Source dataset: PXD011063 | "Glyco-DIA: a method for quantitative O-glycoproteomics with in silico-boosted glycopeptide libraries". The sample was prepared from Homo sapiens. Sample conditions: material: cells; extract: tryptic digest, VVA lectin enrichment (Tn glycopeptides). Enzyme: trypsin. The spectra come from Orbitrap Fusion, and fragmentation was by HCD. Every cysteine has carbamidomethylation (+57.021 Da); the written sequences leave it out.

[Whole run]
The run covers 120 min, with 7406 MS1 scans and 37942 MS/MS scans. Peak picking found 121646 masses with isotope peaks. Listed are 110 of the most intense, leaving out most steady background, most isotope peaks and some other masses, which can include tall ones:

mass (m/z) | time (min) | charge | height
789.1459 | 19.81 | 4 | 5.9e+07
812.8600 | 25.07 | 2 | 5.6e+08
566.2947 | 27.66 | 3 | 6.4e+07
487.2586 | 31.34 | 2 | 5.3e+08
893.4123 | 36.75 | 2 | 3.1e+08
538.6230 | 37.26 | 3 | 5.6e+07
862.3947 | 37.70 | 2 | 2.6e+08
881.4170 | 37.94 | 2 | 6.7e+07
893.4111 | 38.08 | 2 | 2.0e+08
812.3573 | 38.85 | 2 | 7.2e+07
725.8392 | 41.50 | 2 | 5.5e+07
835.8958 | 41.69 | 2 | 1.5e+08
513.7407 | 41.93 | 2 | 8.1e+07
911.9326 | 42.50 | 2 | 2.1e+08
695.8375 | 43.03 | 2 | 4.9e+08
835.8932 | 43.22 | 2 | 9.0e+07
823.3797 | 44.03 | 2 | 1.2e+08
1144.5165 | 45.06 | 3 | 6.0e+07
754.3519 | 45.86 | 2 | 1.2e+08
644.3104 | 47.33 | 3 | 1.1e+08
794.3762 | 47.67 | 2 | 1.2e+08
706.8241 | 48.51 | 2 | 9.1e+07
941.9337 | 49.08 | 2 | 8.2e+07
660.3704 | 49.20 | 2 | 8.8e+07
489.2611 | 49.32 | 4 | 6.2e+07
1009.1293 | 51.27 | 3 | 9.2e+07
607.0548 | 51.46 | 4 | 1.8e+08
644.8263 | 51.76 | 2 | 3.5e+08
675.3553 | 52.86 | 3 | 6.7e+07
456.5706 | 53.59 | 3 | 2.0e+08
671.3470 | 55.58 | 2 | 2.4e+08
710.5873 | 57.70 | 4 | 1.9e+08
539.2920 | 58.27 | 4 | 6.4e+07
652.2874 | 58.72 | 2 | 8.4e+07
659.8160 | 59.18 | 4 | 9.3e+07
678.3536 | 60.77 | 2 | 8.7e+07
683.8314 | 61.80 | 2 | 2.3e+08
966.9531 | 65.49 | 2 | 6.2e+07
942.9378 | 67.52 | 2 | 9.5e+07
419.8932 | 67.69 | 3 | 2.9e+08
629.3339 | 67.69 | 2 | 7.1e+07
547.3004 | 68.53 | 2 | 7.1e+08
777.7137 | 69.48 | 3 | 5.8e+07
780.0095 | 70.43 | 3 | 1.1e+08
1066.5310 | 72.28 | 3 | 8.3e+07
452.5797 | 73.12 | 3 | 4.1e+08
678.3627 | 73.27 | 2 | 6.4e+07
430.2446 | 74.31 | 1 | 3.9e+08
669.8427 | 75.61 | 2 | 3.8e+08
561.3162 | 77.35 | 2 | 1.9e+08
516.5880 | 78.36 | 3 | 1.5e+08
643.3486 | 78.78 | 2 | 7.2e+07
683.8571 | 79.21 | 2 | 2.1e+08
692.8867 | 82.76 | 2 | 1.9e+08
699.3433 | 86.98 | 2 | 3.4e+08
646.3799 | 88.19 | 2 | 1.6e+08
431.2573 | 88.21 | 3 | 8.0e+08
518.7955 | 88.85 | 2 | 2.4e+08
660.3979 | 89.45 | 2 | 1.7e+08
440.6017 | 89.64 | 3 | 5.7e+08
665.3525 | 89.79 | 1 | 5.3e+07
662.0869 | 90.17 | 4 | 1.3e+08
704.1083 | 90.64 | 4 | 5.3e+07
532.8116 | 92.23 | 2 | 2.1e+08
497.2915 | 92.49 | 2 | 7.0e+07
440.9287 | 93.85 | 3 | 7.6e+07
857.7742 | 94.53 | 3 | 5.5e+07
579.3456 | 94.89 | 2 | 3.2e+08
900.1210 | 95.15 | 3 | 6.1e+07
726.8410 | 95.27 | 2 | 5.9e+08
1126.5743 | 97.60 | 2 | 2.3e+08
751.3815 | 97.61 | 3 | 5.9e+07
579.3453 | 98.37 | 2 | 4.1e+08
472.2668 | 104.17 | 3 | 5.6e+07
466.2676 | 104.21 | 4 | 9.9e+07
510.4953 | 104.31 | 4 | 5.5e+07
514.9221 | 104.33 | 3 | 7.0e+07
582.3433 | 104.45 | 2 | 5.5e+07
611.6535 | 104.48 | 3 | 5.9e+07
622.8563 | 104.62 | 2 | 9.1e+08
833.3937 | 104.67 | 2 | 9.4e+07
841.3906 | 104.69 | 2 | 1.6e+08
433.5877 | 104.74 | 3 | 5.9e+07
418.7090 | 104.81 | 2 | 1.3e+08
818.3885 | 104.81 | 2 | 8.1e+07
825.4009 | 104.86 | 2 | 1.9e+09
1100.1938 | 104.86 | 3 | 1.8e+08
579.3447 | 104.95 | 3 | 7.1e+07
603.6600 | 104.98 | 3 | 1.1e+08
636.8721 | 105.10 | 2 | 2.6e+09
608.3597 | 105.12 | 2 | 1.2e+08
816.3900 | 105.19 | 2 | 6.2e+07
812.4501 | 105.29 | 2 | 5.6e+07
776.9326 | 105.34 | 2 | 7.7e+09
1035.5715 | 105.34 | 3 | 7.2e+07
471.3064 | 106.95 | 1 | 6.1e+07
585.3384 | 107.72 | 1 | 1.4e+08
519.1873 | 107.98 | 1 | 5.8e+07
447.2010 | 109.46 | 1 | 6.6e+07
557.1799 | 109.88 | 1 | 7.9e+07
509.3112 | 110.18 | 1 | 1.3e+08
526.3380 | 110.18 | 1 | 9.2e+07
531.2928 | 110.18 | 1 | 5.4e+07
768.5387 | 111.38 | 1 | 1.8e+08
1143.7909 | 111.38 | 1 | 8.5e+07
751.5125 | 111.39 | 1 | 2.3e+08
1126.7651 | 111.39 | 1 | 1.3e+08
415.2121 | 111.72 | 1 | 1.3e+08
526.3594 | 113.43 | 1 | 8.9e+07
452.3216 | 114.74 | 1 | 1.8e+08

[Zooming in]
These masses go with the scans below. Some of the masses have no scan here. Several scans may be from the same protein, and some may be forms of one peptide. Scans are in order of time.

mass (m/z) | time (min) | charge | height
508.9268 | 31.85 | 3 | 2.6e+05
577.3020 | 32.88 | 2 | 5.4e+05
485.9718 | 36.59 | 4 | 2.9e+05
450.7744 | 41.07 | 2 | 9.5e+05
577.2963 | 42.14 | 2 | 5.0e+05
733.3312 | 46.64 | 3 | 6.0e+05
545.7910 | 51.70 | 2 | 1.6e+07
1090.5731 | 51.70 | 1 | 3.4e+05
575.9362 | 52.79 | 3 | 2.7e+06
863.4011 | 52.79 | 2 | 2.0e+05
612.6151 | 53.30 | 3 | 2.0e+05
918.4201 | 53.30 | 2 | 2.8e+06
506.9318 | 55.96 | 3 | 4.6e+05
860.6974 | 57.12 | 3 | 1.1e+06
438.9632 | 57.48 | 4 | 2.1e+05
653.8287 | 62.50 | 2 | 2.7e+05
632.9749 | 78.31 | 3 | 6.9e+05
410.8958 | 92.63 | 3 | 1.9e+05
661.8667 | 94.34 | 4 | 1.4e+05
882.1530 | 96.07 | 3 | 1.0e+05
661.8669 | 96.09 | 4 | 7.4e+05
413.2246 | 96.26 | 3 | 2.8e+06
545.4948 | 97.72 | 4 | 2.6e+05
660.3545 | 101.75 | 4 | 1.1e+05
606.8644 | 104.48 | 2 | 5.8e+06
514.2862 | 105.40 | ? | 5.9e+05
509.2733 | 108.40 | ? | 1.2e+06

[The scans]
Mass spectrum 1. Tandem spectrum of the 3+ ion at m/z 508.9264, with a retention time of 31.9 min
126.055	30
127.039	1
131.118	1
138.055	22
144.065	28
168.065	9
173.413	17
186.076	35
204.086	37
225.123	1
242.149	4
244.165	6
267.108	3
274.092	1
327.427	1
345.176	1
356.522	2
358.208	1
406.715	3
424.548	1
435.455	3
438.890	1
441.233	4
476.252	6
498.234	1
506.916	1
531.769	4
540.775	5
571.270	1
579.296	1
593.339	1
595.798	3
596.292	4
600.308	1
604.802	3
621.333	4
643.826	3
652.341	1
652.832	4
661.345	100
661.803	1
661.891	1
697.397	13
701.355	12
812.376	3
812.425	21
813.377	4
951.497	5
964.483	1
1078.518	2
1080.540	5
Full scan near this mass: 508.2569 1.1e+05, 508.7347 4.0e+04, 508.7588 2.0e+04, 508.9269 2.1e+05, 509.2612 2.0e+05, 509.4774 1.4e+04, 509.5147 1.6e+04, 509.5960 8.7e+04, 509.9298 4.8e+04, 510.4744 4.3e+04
Potential peptides:
* IQEHIT[Glycan:O-HexNAc1]NQNPK [strong]
Fragment matches: {"Y0++": 661.345, "ox HexNAc": 204.086, "ox HexNAc-H2O": 186.076, "ox HexNAc fragment": 144.065, "ox HexNAc fragment": 138.055, "y6": 701.355, "ox HexNAc-2H2O": 168.065, "y2": 244.165, "y8++": 476.252, "y9": 1080.540, "y9++": 540.775, "y8": 951.497, "b2": 242.149, "y10-NH3++": 596.292, "y9-H2O++": 531.769, "b5": 621.333, "Y0+++": 441.233, "y10++": 604.802, "y10-H2O++": 595.798, "int EH": 267.108, "b9": 1078.518, "y3": 358.208, "b8": 964.483, "b2-NH3": 225.123, "a5": 593.339, "y5": 600.308}

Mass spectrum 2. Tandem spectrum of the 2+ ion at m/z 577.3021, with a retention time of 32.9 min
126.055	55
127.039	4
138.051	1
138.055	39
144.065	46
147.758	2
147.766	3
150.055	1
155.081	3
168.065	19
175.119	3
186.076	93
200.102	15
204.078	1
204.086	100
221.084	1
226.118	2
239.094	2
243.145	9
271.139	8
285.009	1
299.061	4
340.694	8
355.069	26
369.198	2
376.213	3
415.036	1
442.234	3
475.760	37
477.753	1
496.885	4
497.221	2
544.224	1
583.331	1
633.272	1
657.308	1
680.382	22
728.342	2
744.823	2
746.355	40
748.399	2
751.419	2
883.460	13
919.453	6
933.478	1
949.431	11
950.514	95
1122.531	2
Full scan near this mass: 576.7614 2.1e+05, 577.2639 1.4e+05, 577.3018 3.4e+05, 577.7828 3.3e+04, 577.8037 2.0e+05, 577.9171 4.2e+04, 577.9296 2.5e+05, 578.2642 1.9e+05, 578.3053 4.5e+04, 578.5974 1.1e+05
Potential peptides:
* AGAAPT[Glycan:O-HexNAc1]LGHR [strong]
Fragment matches: {"ox HexNAc": 204.086, "Y0": 950.514, "ox HexNAc-H2O": 186.076, "ox HexNAc fragment": 144.065, "ox HexNAc fragment": 138.055, "Y0++": 475.760, "y6": 680.382, "ox HexNAc-2H2O": 168.065, "b3": 200.102, "a4": 243.145, "y6++": 340.694, "b4": 271.139, "y1": 175.119, "y7++": 376.213, "y7": 751.419, "y3": 369.198, "y5": 583.331}

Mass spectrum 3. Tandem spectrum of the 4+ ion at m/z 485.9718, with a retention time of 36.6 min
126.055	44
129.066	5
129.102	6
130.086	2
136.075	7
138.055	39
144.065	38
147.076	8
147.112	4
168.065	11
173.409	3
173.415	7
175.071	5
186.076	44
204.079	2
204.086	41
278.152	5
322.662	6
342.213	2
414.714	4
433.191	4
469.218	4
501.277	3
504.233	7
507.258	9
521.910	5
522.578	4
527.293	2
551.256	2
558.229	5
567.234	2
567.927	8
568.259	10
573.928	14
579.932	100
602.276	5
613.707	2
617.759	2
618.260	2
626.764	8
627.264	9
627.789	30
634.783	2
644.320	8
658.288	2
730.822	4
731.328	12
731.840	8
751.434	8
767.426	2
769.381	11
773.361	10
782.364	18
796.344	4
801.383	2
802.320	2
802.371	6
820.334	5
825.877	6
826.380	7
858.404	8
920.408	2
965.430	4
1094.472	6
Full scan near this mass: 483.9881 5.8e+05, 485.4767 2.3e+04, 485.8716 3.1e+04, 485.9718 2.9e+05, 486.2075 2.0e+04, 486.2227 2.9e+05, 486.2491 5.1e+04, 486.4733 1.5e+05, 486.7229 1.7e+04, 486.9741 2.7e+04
Potential peptides:
* SSTSRPDAYEHTQMK and O-linked sugar of composition HexNAc1 (+203.079 Da), position not fixed by the fragments [strong]
Fragment matches: {"Y0+++": 579.932, "ox HexNAc-H2O": 186.076, "ox HexNAc": 204.086, "ox HexNAc fragment": 138.055, "ox HexNAc fragment": 144.065, "y13++": 782.364, "b7": 731.328, "ox HexNAc-2H2O": 168.065, "y6": 773.361, "y4": 507.258, "a2": 147.076, "y12++": 731.840, "y5": 644.320, "imm. Y": 136.075, "y8++": 504.233, "y14++ isotope": 826.380, "b8": 802.371, "b10": 1094.472, "y14++": 825.877, "y1-H2O": 129.102, "y5++": 322.662, "b2": 175.071, "y13+++": 521.910, "y2": 278.152, "b9": 965.430, "b13++": 730.822, "b14++": 796.344, "y1": 147.112, "y1-NH3": 130.086}

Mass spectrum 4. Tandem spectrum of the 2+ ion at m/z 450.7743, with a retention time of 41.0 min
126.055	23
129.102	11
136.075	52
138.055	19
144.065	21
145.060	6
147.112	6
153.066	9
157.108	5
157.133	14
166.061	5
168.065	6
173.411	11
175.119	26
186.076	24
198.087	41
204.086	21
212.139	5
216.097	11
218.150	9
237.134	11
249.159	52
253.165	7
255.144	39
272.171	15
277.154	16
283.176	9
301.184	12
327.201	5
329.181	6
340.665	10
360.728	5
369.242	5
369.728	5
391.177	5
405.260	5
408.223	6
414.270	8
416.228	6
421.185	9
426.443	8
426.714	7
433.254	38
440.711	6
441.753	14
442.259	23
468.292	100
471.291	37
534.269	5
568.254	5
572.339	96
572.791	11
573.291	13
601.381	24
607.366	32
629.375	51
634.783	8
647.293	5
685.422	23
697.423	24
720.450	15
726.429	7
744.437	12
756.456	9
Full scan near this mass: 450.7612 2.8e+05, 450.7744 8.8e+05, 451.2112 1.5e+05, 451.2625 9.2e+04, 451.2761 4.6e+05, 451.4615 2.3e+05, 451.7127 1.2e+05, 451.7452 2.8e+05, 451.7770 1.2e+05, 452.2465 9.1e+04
Potential peptides:
* YLRPVPR [strong]
Fragment matches: {"y4": 468.292, "a2": 249.159, "imm. Y": 136.075, "b5": 629.375, "y2-NH3": 255.144, "b3": 433.254, "y5-NH3": 607.366, "y1": 175.119, "a5": 601.381, "parent-NH3++": 442.259, "b2": 277.154, "y6-NH3": 720.450, "y2": 272.171, "b6": 726.429, "b3-NH3": 416.228, "y6++": 369.242, "y1-H2O": 157.108, "y6-NH3++": 360.728, "a3": 405.260}

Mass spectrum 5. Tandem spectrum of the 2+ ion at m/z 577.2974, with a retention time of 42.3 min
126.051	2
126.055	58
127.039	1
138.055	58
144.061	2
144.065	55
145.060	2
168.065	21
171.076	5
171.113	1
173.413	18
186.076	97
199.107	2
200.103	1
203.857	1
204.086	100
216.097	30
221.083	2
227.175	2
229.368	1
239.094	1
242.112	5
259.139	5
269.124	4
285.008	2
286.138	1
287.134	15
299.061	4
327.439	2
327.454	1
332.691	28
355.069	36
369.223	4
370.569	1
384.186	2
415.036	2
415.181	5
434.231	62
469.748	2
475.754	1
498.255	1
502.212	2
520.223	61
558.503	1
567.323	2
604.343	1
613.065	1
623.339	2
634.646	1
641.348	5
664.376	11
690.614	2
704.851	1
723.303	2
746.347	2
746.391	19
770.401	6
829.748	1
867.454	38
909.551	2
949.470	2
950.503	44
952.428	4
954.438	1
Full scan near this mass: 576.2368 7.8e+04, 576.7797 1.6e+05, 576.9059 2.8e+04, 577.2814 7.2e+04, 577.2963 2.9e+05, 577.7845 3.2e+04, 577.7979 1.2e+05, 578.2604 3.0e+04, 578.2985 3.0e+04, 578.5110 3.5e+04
Potential peptides:
* SGAAPPTPPR and O-linked sugar of composition HexNAc1 (+203.079 Da), position not fixed by the fragments [strong]
Fragment matches: {"ox HexNAc": 204.086, "ox HexNAc-H2O": 186.076, "ox HexNAc fragment": 138.055, "ox HexNAc fragment": 144.065, "Y0": 950.503, "b3": 216.097, "y6++": 332.691, "ox HexNAc-2H2O": 168.065, "b4": 287.134, "y6": 664.376, "a4": 259.139, "y3": 369.223, "b4-H2O": 269.124, "int PT": 199.107, "b2": 145.060, "b5": 384.186, "y5": 567.323, "Y0++": 475.754, "int GAA": 200.103, "int PT-CO": 171.113}

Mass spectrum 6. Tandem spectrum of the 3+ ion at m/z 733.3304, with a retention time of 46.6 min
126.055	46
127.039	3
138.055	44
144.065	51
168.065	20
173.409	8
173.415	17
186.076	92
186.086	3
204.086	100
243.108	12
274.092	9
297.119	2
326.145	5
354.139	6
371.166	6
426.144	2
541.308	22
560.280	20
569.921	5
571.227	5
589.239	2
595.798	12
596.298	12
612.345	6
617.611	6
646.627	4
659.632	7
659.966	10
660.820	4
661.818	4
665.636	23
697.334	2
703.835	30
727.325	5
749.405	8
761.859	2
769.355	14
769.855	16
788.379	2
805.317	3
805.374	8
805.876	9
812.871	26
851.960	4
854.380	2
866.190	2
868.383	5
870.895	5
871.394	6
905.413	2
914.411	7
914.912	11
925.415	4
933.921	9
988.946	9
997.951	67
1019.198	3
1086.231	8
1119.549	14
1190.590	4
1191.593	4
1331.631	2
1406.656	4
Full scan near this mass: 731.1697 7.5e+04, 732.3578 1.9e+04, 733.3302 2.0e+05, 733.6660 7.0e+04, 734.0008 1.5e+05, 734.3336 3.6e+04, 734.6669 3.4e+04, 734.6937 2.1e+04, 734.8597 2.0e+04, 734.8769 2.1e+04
Potential peptides:
* GAGGQSMSEAPTGDHAPAPTR, carrying O-linked sugar of composition HexNAc1 (+203.079 Da) at an undetermined site [strong]
Fragment matches: {"ox HexNAc": 204.086, "ox HexNAc-H2O": 186.076, "Y0++": 997.951, "ox HexNAc fragment": 144.065, "ox HexNAc fragment": 138.055, "y14++": 703.835, "y16++": 812.871, "Y0+++": 665.636, "y5": 541.308, "ox HexNAc-2H2O": 168.065, "y11++": 560.280, "y15++ isotope": 769.855, "y11": 1119.549, "y15++": 769.355, "b4": 243.108, "y12++ isotope": 596.298, "y12++": 595.798, "y19++": 933.921, "y7": 749.405, "y6": 612.345, "b5-NH3": 354.139, "b5": 371.166, "b7-H2O": 571.227, "y17-NH3++": 868.383, "y19-NH3++": 925.415, "y12": 1190.590, "y12 isotope": 1191.593, "y14": 1406.656, "y20+++": 646.627, "b3": 186.086, "b9": 805.317, "b7": 589.239, "y18++": 905.413}

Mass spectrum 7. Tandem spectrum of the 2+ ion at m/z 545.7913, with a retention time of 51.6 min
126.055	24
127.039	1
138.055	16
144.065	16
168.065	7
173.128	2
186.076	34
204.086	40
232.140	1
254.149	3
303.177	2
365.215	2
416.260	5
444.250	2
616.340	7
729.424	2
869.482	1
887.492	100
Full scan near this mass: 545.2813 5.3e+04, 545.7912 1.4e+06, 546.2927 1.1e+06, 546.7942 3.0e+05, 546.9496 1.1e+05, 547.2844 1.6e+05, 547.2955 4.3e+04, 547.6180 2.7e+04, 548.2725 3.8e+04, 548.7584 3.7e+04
Potential peptides:
* AS[Glycan:O-HexNAc1]LAEIAGR [strong]
Fragment matches: {"Y0": 887.492, "ox HexNAc": 204.086, "ox HexNAc-H2O": 186.076, "ox HexNAc fragment": 138.055, "ox HexNAc fragment": 144.065, "ox HexNAc-2H2O": 168.065, "y6": 616.340, "y4": 416.260, "b3-H2O": 254.149, "y7": 729.424, "y3": 303.177, "y7++": 365.215, "Y0++": 444.250, "y2": 232.140}

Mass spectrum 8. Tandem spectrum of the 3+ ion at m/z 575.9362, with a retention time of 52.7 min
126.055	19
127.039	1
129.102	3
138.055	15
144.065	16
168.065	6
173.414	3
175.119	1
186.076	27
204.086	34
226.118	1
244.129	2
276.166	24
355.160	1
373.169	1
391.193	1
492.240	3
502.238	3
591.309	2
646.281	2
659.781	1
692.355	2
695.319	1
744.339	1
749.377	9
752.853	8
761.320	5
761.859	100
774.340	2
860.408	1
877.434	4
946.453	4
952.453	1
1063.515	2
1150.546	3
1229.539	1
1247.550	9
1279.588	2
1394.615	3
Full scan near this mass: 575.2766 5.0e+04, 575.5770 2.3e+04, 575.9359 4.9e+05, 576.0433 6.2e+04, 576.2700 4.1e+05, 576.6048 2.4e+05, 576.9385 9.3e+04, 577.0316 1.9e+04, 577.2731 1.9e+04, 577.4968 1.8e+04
Potential peptides:
* KDESWQGTVTDTR + O-linked sugar of composition HexNAc1 (+203.079 Da) (site open) [strong]
Fragment matches: {"Y0++": 761.859, "ox HexNAc": 204.086, "ox HexNAc-H2O": 186.076, "y2": 276.166, "ox HexNAc fragment": 144.065, "ox HexNAc fragment": 138.055, "b11": 1247.550, "y7": 749.377, "ox HexNAc-2H2O": 168.065, "y8": 877.434, "y4": 492.240, "y12": 1394.615, "y10": 1150.546, "b5": 646.281, "y9": 1063.515, "b6": 774.340, "y5": 591.309, "y11": 1279.588, "b2": 244.129, "y6": 692.355, "b3": 373.169, "b2-H2O": 226.118, "b11-H2O": 1229.539, "b3-H2O": 355.160, "y8-NH3": 860.408, "y1": 175.119, "y3": 391.193}

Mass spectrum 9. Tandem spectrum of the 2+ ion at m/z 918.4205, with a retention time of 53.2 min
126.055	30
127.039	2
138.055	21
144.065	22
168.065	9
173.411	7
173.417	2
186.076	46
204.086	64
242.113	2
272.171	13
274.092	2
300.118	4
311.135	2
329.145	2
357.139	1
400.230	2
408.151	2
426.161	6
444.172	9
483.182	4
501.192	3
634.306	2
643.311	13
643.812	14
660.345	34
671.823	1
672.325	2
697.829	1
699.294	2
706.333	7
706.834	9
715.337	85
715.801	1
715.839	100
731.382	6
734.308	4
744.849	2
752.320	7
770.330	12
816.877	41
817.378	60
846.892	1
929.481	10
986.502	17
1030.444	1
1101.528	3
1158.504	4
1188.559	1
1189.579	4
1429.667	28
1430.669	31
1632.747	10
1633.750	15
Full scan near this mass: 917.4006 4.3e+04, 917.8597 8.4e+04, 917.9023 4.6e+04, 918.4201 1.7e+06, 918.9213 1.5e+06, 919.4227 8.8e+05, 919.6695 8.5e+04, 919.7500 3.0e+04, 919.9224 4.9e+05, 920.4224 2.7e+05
Potential peptides:
* SGPSDGPTAPYQPR with O-linked sugar of composition HexNAc2 (+406.159 Da); the site is not settled [strong]
Fragment matches: {"Y0++ isotope": 715.839, "Y0++": 715.337, "ox HexNAc": 204.086, "Y1++ isotope": 817.378, "ox HexNAc-H2O": 186.076, "Y1++": 816.877, "y5": 660.345, "Y0 isotope": 1430.669, "Y0": 1429.667, "ox HexNAc fragment": 144.065, "ox HexNAc fragment": 138.055, "y9": 986.502, "Y1 isotope": 1633.750, "y12++ isotope": 643.812, "y12++": 643.311, "y2": 272.171, "b9": 770.330, "Y1": 1632.747, "y8": 929.481, "ox HexNAc-2H2O": 168.065, "b5": 444.172, "b9-H2O": 752.320, "b5-H2O": 426.161, "y6": 731.382, "b12": 1158.504, "b6-H2O": 483.182, "int PSD": 300.118, "y10": 1101.528, "b6": 501.192, "y3": 400.230, "y12-H2O++": 634.306, "y13++ isotope": 672.325, "b8": 699.294, "b3": 242.113, "b4": 329.145, "b4-H2O": 311.135, "int GPSD": 357.139, "y13++": 671.823, "b11": 1030.444, "y11": 1188.559}

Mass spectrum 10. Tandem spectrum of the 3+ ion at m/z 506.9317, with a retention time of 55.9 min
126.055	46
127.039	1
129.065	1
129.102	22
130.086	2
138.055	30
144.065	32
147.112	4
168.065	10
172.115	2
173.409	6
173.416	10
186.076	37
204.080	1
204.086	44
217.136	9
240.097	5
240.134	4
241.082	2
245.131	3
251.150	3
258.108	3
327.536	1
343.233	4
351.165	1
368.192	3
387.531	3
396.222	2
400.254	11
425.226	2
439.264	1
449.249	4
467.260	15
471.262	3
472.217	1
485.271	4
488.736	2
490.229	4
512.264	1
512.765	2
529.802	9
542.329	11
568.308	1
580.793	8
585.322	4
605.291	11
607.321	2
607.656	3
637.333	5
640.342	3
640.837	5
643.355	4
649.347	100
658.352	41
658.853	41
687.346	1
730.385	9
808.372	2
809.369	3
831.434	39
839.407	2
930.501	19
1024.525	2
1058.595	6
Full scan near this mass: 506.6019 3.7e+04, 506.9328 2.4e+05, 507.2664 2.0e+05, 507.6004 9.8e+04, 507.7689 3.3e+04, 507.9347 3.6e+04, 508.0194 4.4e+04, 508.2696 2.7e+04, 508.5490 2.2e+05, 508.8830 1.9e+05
Potential peptides:
* EQKVTSGWGPVK and O-linked sugar of composition HexNAc1 (+203.079 Da), position not fixed by the fragments [strong]
Fragment matches: {"ox HexNAc": 204.086, "Y0++ isotope": 658.853, "Y0++": 658.352, "y8": 831.434, "ox HexNAc-H2O": 186.076, "ox HexNAc fragment": 144.065, "ox HexNAc fragment": 138.055, "y1-H2O": 129.102, "y9": 930.501, "b4-H2O": 467.260, "y4": 400.254, "ox HexNAc-2H2O": 168.065, "y10++": 529.802, "y10": 1058.595, "b2-H2O": 240.097, "y11-NH3++": 585.322, "y3": 343.233, "y6": 643.355, "y1": 147.112, "b4": 485.271, "b3-H2O": 368.192, "b2": 258.108, "y1-NH3": 130.086, "b2-NH3": 241.082, "y11+++": 396.222, "b5-H2O": 568.308}

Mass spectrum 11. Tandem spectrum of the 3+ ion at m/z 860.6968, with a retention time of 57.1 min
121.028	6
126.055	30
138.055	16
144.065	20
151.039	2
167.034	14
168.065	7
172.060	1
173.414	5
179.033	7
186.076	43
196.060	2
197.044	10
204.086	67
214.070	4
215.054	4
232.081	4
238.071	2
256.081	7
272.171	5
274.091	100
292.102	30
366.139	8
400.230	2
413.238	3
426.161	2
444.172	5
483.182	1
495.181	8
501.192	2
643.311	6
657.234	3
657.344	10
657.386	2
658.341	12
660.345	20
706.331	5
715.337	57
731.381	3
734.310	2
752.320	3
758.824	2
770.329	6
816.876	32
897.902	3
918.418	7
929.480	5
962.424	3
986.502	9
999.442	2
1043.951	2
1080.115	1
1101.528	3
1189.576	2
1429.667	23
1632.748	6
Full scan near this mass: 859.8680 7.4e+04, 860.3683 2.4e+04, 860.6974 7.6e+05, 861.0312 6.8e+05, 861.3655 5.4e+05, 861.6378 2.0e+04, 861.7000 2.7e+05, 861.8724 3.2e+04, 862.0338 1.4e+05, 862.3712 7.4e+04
Potential peptides:
* SGPSDGPTAPYQPR with O-linked sugar of composition HexNAc2Hex1NeuAc2 (+1150.402 Da); the site is not settled [strong]
Fragment matches: {"ox NeuAc-H2O": 274.091, "ox HexNAc": 204.086, "Y0++": 715.337, "ox HexNAc-H2O": 186.076, "Y1++": 816.876, "ox NeuAc": 292.102, "Y0": 1429.667, "y5": 660.345, "ox HexNAc fragment": 144.065, "ox HexNAc fragment": 138.055, "y9": 986.502, "ox HexHexNAc": 366.139, "ox HexNAc-2H2O": 168.065, "y12++": 643.311, "b9": 770.329, "Y1": 1632.748, "y2": 272.171, "y8": 929.480, "b5": 444.172, "b9-H2O": 752.320, "ox HexHexNAcNeuAc": 657.234, "y6": 731.381, "y10": 1101.528, "y3": 400.230, "b5-H2O": 426.161, "b6": 501.192, "b6-H2O": 483.182}

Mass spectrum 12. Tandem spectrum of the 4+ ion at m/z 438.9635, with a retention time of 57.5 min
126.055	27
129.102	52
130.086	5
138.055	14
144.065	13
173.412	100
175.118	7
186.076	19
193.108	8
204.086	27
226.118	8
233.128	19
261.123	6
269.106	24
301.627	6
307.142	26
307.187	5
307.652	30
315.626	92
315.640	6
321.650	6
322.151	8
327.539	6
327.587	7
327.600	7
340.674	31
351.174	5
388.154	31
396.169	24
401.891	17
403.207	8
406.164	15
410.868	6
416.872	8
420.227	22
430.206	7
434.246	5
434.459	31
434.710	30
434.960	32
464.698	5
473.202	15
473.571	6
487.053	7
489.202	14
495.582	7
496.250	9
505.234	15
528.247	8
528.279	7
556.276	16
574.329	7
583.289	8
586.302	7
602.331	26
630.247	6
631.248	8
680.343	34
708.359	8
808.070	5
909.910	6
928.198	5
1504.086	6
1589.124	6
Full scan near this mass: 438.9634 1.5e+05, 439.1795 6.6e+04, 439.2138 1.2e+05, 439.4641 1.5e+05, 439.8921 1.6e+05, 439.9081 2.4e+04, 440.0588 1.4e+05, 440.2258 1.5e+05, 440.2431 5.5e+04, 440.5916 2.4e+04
Potential peptides:
* HMHVHTSDKPYLCK [weak]
* HMHVHTSDKPYICK [weak]
Fragment matches, assuming the first: {"y1-H2O": 129.102, "y5": 680.343, "parent-NH3++++ isotope": 434.960, "parent-H2O++++": 434.459, "b3-H2O": 388.154, "y5++": 340.674, "parent-NH3++++": 434.710, "y2": 307.142, "b2": 269.106, "y3": 420.227, "y9++": 556.276, "b3": 406.164, "b8++": 473.202, "b4": 505.234, "y10+++": 416.872, "b9-H2O++": 528.247, "y4": 583.289, "y12+++": 495.582, "b5++": 321.650, "y1-NH3": 130.086}

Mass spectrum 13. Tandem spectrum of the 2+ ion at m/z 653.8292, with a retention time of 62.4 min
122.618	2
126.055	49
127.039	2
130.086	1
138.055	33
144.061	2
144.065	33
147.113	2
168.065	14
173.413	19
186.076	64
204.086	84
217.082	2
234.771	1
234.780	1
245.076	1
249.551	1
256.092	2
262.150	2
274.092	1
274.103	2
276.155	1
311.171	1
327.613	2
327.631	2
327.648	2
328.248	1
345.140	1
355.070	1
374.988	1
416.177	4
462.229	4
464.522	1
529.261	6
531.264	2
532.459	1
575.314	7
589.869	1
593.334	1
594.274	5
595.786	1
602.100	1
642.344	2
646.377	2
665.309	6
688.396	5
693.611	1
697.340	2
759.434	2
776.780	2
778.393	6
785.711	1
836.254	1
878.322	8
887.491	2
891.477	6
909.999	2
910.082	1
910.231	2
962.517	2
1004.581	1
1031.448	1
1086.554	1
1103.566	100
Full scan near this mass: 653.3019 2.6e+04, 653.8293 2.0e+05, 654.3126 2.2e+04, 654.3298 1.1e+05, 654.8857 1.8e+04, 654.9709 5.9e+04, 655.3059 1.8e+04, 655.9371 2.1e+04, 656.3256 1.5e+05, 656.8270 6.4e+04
Potential peptides:
* DTGAALLAESR with O-linked sugar of composition HexNAc1 (+203.079 Da) (unlocalised) [strong]
Fragment matches: {"Y0": 1103.566, "ox HexNAc": 204.086, "ox HexNAc-H2O": 186.076, "ox HexNAc fragment": 138.055, "ox HexNAc fragment": 144.065, "ox HexNAc-2H2O": 168.065, "y5": 575.314, "b6": 529.261, "y6": 688.396, "y4": 462.229, "b5": 416.177, "y7": 759.434, "b3": 274.103, "y2": 262.150, "b3-H2O": 256.092, "b2": 217.082, "b7": 642.344, "y9": 887.491, "b4": 345.140}

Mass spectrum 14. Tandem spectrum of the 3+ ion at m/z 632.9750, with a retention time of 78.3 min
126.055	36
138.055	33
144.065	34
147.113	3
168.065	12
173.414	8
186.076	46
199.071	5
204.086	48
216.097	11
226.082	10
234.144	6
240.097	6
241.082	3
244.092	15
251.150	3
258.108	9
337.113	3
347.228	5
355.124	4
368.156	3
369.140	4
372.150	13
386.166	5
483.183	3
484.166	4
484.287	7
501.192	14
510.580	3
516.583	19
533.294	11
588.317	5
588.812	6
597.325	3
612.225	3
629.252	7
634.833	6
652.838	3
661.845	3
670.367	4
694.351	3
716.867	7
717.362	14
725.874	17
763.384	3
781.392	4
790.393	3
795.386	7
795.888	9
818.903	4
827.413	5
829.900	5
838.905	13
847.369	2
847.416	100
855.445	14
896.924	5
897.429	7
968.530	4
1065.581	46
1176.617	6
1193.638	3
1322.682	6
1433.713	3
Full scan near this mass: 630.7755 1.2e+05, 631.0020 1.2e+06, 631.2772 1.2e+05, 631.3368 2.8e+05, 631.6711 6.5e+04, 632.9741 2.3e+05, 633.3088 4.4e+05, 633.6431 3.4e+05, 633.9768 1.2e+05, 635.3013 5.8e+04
Potential peptides:
* NEQEQPLGQWHLS[Glycan:O-HexNAc1]K [strong]
Fragment matches: {"Y0++": 847.416, "ox HexNAc": 204.086, "ox HexNAc-H2O": 186.076, "y9": 1065.581, "ox HexNAc fragment": 144.065, "ox HexNAc fragment": 138.055, "y12++": 725.874, "b2": 244.092, "y12-NH3++": 717.362, "y7": 855.445, "b4": 501.192, "b3": 372.150, "ox HexNAc-2H2O": 168.065, "a2": 216.097, "y9++": 533.294, "b2-H2O": 226.082, "int EQ": 258.108, "y12-H2O++": 716.867, "y4": 484.287, "b5": 629.252, "y10-NH3++": 588.812, "y11": 1322.682, "y2": 234.144, "int EQ-H2O": 240.097, "y10-NH3": 1176.617, "int QEQ": 386.166, "y10-H2O++": 588.317, "y3": 347.228, "y6-NH3": 781.392, "b4-NH3": 484.166, "b3-NH3": 355.124, "y5": 670.367, "y8": 968.530, "y10++": 597.325, "y10": 1193.638, "b5-NH3": 612.225, "y12-NH3": 1433.713, "y13++": 790.393, "int QEQ-H2O": 368.156, "y11-H2O++": 652.838, "b4-H2O": 483.183, "y11++": 661.845, "int HL": 251.150, "y1": 147.113}

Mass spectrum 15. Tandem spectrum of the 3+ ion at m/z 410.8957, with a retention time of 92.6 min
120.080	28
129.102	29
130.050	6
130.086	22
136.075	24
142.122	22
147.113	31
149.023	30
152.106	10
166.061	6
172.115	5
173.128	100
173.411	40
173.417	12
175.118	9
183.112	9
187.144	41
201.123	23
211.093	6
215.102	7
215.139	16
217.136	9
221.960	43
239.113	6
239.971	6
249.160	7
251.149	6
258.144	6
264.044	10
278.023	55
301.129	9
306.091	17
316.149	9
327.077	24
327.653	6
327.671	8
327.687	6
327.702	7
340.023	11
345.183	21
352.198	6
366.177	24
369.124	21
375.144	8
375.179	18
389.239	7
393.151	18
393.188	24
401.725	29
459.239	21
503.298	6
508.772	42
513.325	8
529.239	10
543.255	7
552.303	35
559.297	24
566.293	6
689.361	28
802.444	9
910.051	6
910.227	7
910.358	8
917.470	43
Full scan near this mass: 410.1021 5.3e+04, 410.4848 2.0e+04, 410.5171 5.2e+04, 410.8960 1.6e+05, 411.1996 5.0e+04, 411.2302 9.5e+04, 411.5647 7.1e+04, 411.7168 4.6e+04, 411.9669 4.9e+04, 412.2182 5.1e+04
Potential peptides:
* LTVDLHYLEK [very strong]
Fragment matches: {"y7": 917.470, "y8++": 508.772, "a2": 187.144, "y4": 552.303, "y1": 147.113, "y6++": 401.725, "y1-H2O": 129.102, "y5": 689.361, "int DLH": 366.177, "imm. Y": 136.075, "y9++": 559.297, "y1-NH3": 130.086, "y7++": 459.239, "y5++": 345.183, "b2": 215.139, "int DLHY": 529.239, "int TVD": 316.149, "y6": 802.444, "y3": 389.239, "int HYLE": 543.255, "y2-H2O": 258.144}

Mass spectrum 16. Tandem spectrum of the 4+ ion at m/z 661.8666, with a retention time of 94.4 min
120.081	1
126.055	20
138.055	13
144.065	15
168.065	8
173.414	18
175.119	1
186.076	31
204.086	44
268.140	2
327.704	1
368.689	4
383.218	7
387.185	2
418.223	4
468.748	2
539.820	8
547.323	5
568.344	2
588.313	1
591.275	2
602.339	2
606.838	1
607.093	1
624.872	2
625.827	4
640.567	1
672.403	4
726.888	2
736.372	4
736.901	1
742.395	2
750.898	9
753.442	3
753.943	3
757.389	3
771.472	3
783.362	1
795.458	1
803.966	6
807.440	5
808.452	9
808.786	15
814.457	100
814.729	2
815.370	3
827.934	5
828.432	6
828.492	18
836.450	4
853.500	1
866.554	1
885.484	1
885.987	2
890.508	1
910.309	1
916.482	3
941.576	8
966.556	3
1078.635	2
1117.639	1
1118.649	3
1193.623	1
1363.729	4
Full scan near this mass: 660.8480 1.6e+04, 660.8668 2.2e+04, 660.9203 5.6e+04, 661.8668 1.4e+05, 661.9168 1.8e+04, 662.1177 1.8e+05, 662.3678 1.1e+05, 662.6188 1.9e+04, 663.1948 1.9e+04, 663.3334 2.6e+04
Potential peptides:
* QRPEPQVTGTVGLHLGVTPSVIR and O-linked sugar of composition HexNAc1 (+203.079 Da), position not fixed by the fragments [strong]
Fragment matches: {"Y0+++": 814.457, "ox HexNAc": 204.086, "ox HexNAc-H2O": 186.076, "y8": 828.492, "ox HexNAc fragment": 144.065, "ox HexNAc fragment": 138.055, "b14++": 750.898, "y9": 941.576, "y10++": 539.820, "ox HexNAc-2H2O": 168.065, "y16++": 803.966, "b15++": 807.440, "b13": 1363.729, "b6": 736.372, "b6++": 368.689, "y6": 672.403, "b7++": 418.223, "b12++": 625.827, "y15++ isotope": 753.943, "y15++": 753.442, "y7": 771.472, "b17++ isotope": 885.987, "b2-NH3": 268.140, "y10": 1078.635, "b8++": 468.748, "y12++": 624.872, "y17++": 853.500, "b17++": 885.484, "b11": 1193.623, "y1": 175.119, "y16-NH3++": 795.458, "b11-H2O++": 588.313}

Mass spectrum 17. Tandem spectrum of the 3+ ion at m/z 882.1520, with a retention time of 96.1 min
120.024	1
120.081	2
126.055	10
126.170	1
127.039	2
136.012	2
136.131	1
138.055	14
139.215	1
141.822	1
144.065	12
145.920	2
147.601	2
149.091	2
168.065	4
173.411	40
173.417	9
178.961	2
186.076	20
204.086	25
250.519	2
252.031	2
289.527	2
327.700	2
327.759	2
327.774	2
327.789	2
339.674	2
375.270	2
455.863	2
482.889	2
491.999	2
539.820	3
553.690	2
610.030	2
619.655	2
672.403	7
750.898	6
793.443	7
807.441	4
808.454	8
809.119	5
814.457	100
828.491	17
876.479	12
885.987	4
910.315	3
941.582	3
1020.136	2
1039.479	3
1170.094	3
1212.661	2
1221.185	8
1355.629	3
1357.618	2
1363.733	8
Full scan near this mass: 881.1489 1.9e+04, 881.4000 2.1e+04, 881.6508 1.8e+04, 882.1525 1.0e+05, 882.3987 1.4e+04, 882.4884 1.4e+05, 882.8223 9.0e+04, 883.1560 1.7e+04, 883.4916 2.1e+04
Potential peptides: not identified

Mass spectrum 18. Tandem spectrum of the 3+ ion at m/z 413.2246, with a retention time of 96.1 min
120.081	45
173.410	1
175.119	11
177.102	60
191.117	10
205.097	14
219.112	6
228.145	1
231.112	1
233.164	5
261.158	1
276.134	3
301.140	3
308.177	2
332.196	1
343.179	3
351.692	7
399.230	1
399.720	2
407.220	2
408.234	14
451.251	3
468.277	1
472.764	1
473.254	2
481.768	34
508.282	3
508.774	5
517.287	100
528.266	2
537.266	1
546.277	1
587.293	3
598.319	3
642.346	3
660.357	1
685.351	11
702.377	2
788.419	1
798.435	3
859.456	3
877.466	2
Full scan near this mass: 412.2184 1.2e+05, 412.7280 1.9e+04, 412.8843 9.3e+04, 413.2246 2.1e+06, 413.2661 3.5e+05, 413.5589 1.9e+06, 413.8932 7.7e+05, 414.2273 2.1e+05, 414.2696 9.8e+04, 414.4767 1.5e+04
Potential peptides:
* GFAFISFHRR [very strong]
Fragment matches: {"y8++": 517.287, "a2": 177.102, "imm. F": 120.081, "y7++": 481.768, "b2": 205.097, "y6++": 408.234, "y5-NH3": 685.351, "y1": 175.119, "int FA-CO": 191.117, "y5++": 351.692, "int FA": 219.112, "y8-NH3++": 508.774, "int FI-CO": 233.164, "y6-NH3": 798.435, "y8-H2O++": 508.282, "b3": 276.134, "y3-NH3": 451.251, "y4-NH3": 598.319, "y5-NH3++": 343.179, "y5": 702.377, "parent-H2O+++": 407.220, "y6-NH3++": 399.720, "y7-NH3++": 473.254, "int SFHR": 528.266, "y4++": 308.177, "y3": 468.277, "int FI": 261.158, "y6-H2O++": 399.230, "int AFI": 332.196, "y7-H2O++": 472.764}

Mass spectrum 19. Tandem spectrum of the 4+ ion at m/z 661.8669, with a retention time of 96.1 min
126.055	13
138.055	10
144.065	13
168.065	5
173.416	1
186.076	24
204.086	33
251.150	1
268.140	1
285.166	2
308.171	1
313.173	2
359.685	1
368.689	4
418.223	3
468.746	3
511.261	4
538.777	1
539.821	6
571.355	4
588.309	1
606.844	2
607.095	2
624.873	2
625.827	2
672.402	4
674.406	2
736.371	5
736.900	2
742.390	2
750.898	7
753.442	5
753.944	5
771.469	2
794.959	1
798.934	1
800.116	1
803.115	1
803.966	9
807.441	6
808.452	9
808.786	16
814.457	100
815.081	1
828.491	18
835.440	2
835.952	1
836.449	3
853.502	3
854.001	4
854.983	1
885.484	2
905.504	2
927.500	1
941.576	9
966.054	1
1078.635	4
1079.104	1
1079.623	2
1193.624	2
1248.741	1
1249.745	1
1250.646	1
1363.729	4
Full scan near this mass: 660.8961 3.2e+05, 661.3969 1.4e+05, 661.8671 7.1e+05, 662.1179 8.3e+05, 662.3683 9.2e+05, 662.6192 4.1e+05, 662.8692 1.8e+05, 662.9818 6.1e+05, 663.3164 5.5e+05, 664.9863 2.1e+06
Potential peptides:
* QRPEPQVTGTVGLHLGVTPSVIR plus O-linked sugar of composition HexNAc1 (+203.079 Da), site not determined [strong]
Fragment matches: {"Y0+++": 814.457, "ox HexNAc": 204.086, "ox HexNAc-H2O": 186.076, "y8": 828.491, "ox HexNAc fragment": 144.065, "ox HexNAc fragment": 138.055, "y9": 941.576, "y16++": 803.966, "b14++": 750.898, "b15++": 807.441, "y10++": 539.821, "b6": 736.371, "y15++ isotope": 753.944, "y15++": 753.442, "ox HexNAc-2H2O": 168.065, "y5": 571.355, "b6++": 368.689, "y6": 672.402, "b13": 1363.729, "b4": 511.261, "y10": 1078.635, "y17++ isotope": 854.001, "b7++": 418.223, "y17++": 853.502, "b8++": 468.746, "b2": 285.166, "y12++": 624.873, "b7": 835.440, "y7": 771.469, "b12++": 625.827, "y13++": 674.406, "b17++": 885.484, "b11": 1193.624, "b14-NH3++": 742.390, "b11-H2O++": 588.309, "y16-H2O++": 794.959, "int LH": 251.150, "b16++": 835.952, "y12 isotope": 1249.745, "y19++": 966.054, "b10-H2O++": 538.777, "y12": 1248.741, "int GLH": 308.171, "b6-H2O++": 359.685, "b12": 1250.646, "b2-NH3": 268.140, "y21++": 1079.104, "b18-NH3++": 927.500}

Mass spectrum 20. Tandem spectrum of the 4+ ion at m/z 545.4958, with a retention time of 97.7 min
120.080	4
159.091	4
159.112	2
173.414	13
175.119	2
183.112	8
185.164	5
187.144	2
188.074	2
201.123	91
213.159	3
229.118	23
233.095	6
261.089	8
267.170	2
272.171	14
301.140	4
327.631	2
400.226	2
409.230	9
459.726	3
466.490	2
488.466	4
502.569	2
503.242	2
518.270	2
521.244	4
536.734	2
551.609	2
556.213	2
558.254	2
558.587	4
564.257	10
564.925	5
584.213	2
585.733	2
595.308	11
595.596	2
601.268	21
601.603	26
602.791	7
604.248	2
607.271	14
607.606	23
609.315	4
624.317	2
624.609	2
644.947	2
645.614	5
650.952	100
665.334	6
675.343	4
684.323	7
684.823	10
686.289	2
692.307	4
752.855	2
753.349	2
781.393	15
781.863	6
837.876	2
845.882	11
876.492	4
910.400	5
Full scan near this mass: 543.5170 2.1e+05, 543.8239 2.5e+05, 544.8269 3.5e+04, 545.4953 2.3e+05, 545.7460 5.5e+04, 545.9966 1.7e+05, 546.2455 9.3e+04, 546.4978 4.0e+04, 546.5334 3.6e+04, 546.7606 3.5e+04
Potential peptides:
* DLMEEGHYAQSHWWHPR [very strong]
Fragment matches: {"y15+++": 650.952, "a2": 201.123, "b2": 229.118, "y14+++ isotope": 607.606, "y5": 781.393, "y14+++": 607.271, "y2": 272.171, "y13++": 845.882, "y4": 595.308, "y10++ isotope": 684.823, "y13+++": 564.257, "y3": 409.230, "int ME": 261.089, "y10++": 684.323, "y9++": 602.791, "int ME-CO": 233.095, "y14++": 910.400, "y15++++": 488.466, "imm. W": 159.091, "y12+++": 521.244, "y6++": 459.726, "y1": 175.119, "y11++": 752.855, "y7++": 503.242}

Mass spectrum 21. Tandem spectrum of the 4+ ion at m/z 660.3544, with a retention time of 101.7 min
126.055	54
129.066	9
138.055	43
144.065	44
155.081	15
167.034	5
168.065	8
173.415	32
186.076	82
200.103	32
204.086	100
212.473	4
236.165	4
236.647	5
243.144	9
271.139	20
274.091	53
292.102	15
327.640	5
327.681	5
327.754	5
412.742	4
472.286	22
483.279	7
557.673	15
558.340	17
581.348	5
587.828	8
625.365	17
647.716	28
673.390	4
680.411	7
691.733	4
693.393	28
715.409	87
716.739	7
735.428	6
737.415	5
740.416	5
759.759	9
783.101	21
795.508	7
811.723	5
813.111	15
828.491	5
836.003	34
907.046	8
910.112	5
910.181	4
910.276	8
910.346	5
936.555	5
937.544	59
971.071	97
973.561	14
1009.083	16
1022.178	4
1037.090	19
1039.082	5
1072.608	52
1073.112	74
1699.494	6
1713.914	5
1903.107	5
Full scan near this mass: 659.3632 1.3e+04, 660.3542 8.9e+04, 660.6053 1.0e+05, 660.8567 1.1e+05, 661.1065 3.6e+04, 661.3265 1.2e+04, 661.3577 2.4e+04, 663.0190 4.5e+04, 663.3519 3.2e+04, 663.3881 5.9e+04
Potential peptides: not identified

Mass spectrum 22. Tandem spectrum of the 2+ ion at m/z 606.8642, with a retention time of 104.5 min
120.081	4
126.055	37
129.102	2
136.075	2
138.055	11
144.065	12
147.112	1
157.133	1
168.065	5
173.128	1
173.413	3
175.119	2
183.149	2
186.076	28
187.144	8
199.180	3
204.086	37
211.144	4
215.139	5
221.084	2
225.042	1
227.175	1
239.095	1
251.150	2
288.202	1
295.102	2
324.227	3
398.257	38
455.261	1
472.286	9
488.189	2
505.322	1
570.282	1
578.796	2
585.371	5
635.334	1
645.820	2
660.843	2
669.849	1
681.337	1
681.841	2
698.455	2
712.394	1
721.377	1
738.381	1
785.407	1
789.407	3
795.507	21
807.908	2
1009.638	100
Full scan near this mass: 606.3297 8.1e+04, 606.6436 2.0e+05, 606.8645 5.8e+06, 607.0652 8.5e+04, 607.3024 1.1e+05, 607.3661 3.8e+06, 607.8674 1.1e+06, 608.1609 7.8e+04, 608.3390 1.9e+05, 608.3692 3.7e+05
Potential peptides:
* TLPLLPSLR with O-linked sugar of composition HexNAc1 (+203.079 Da) (unlocalised) [strong]
Fragment matches: {"Y0": 1009.638, "y7++": 398.257, "ox HexNAc": 204.086, "ox HexNAc-H2O": 186.076, "y7": 795.507, "ox HexNAc fragment": 144.065, "ox HexNAc fragment": 138.055, "y4": 472.286, "a2": 187.144, "ox HexNAc-2H2O": 168.065, "b2": 215.139, "y5": 585.371, "int LP": 211.144, "int LPL": 324.227, "int LL-CO": 199.180, "y1": 175.119, "int LP-CO": 183.149, "y6": 698.455, "int LL": 227.175, "y4-NH3": 455.261, "y2": 288.202, "Y0++": 505.322}

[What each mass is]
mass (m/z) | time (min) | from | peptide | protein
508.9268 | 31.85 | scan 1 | IQEHIT[Glycan:O-HexNAc1]NQNPK | CHST9
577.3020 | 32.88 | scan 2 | AGAAPT[Glycan:O-HexNAc1]LGHR | PRRT4
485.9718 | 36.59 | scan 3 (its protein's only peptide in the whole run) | SSTSRPDAYEHTQMK + O-linked sugar of composition HexNAc1 (+203.079 Da) (site open) | BCAP29 (rests on one peptide)
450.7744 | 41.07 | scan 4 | YLRPVPR | CHST9 (or a close relative)
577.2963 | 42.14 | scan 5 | SGAAPPTPPR with O-linked sugar of composition HexNAc1 (+203.079 Da) (unlocalised) | LTBP2
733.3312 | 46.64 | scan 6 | GAGGQSMSEAPTGDHAPAPTR with O-linked sugar of composition HexNAc1 (+203.079 Da) (unlocalised) | LTBP2
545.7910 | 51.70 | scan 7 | AS[Glycan:O-HexNAc1]LAEIAGR | PRRT4
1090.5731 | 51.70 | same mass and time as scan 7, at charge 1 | AS[Glycan:O-HexNAc1]LAEIAGR | PRRT4
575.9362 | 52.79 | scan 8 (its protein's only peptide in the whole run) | KDESWQGTVTDTR with O-linked sugar of composition HexNAc1 (+203.079 Da) (unlocalised) | CLSTN3 (rests on one peptide)
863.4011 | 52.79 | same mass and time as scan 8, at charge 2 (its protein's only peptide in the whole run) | KDESWQGTVTDTR plus O-linked sugar of composition HexNAc1 (+203.079 Da), site not determined | CLSTN3 (rests on one peptide)
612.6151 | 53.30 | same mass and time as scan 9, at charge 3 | SGPSDGPTAPYQPR + O-linked sugar of composition HexNAc2 (+406.159 Da) (site open) | PRRT4
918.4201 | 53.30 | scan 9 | SGPSDGPTAPYQPR plus O-linked sugar of composition HexNAc2 (+406.159 Da), site not determined | PRRT4
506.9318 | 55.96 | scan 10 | EQKVTSGWGPVK + O-linked sugar of composition HexNAc1 (+203.079 Da) (site open) | CHST9
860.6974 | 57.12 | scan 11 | SGPSDGPTAPYQPR + O-linked sugar of composition HexNAc2Hex1NeuAc2 (+1150.402 Da) (site open) | PRRT4
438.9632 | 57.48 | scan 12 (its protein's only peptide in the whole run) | HMHVHTSDKPYLCK (I or L uncertain) | ZIC1 (or a close relative) (rests on one peptide)
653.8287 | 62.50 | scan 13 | DTGAALLAESR and O-linked sugar of composition HexNAc1 (+203.079 Da), position not fixed by the fragments | QSOX1
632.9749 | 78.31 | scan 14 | NEQEQPLGQWHLS[Glycan:O-HexNAc1]K | QSOX1
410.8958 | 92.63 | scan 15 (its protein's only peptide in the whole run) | LTVDLHYLEK | HAUS6 (rests on one peptide)
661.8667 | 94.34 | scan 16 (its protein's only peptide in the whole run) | QRPEPQVTGTVGLHLGVTPSVIR and O-linked sugar of composition HexNAc1 (+203.079 Da), position not fixed by the fragments | TPP1 (rests on one peptide)
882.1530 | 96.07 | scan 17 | unlabelled | -
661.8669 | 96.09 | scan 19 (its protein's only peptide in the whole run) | QRPEPQVTGTVGLHLGVTPSVIR plus O-linked sugar of composition HexNAc1 (+203.079 Da), site not determined | TPP1 (rests on one peptide)
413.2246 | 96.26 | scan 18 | GFAFISFHRR | EIF3G
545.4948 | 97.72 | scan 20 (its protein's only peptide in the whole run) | DLMEEGHYAQSHWWHPR | FLAD1 (rests on one peptide)
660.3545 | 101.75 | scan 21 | unlabelled | -
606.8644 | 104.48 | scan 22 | TLPLLPSLR with O-linked sugar of composition HexNAc1 (+203.079 Da); the site is not settled | PRRT4
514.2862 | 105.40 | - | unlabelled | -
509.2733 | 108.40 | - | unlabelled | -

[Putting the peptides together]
- Scans 1, 4 and 10: 3 peptides of Carbohydrate sulfotransferase 9 (CHST9, Q7L1S5). These scans cover residues 48-66 and 73-83 of its 443 residues. 1 of the peptides could also come from a close relative.
- Scans 2, 7, 9, 11 and 22: 4 peptides of Proline-rich transmembrane protein 4 (PRRT4, C9JH25). These scans cover residues 136-149 and 186-213 of its 899 residues.
- Scans 5 and 6: 2 peptides of Latent-transforming growth factor beta-binding protein 2 (LTBP2, Q14767). These scans cover residues 151-160 and 1390-1410 of its 1821 residues.
- Scans 13 and 14: 2 peptides of Sulfhydryl oxidase 1 (QSOX1, O00391). These scans cover residues 631-644 and 646-656 of its 747 residues.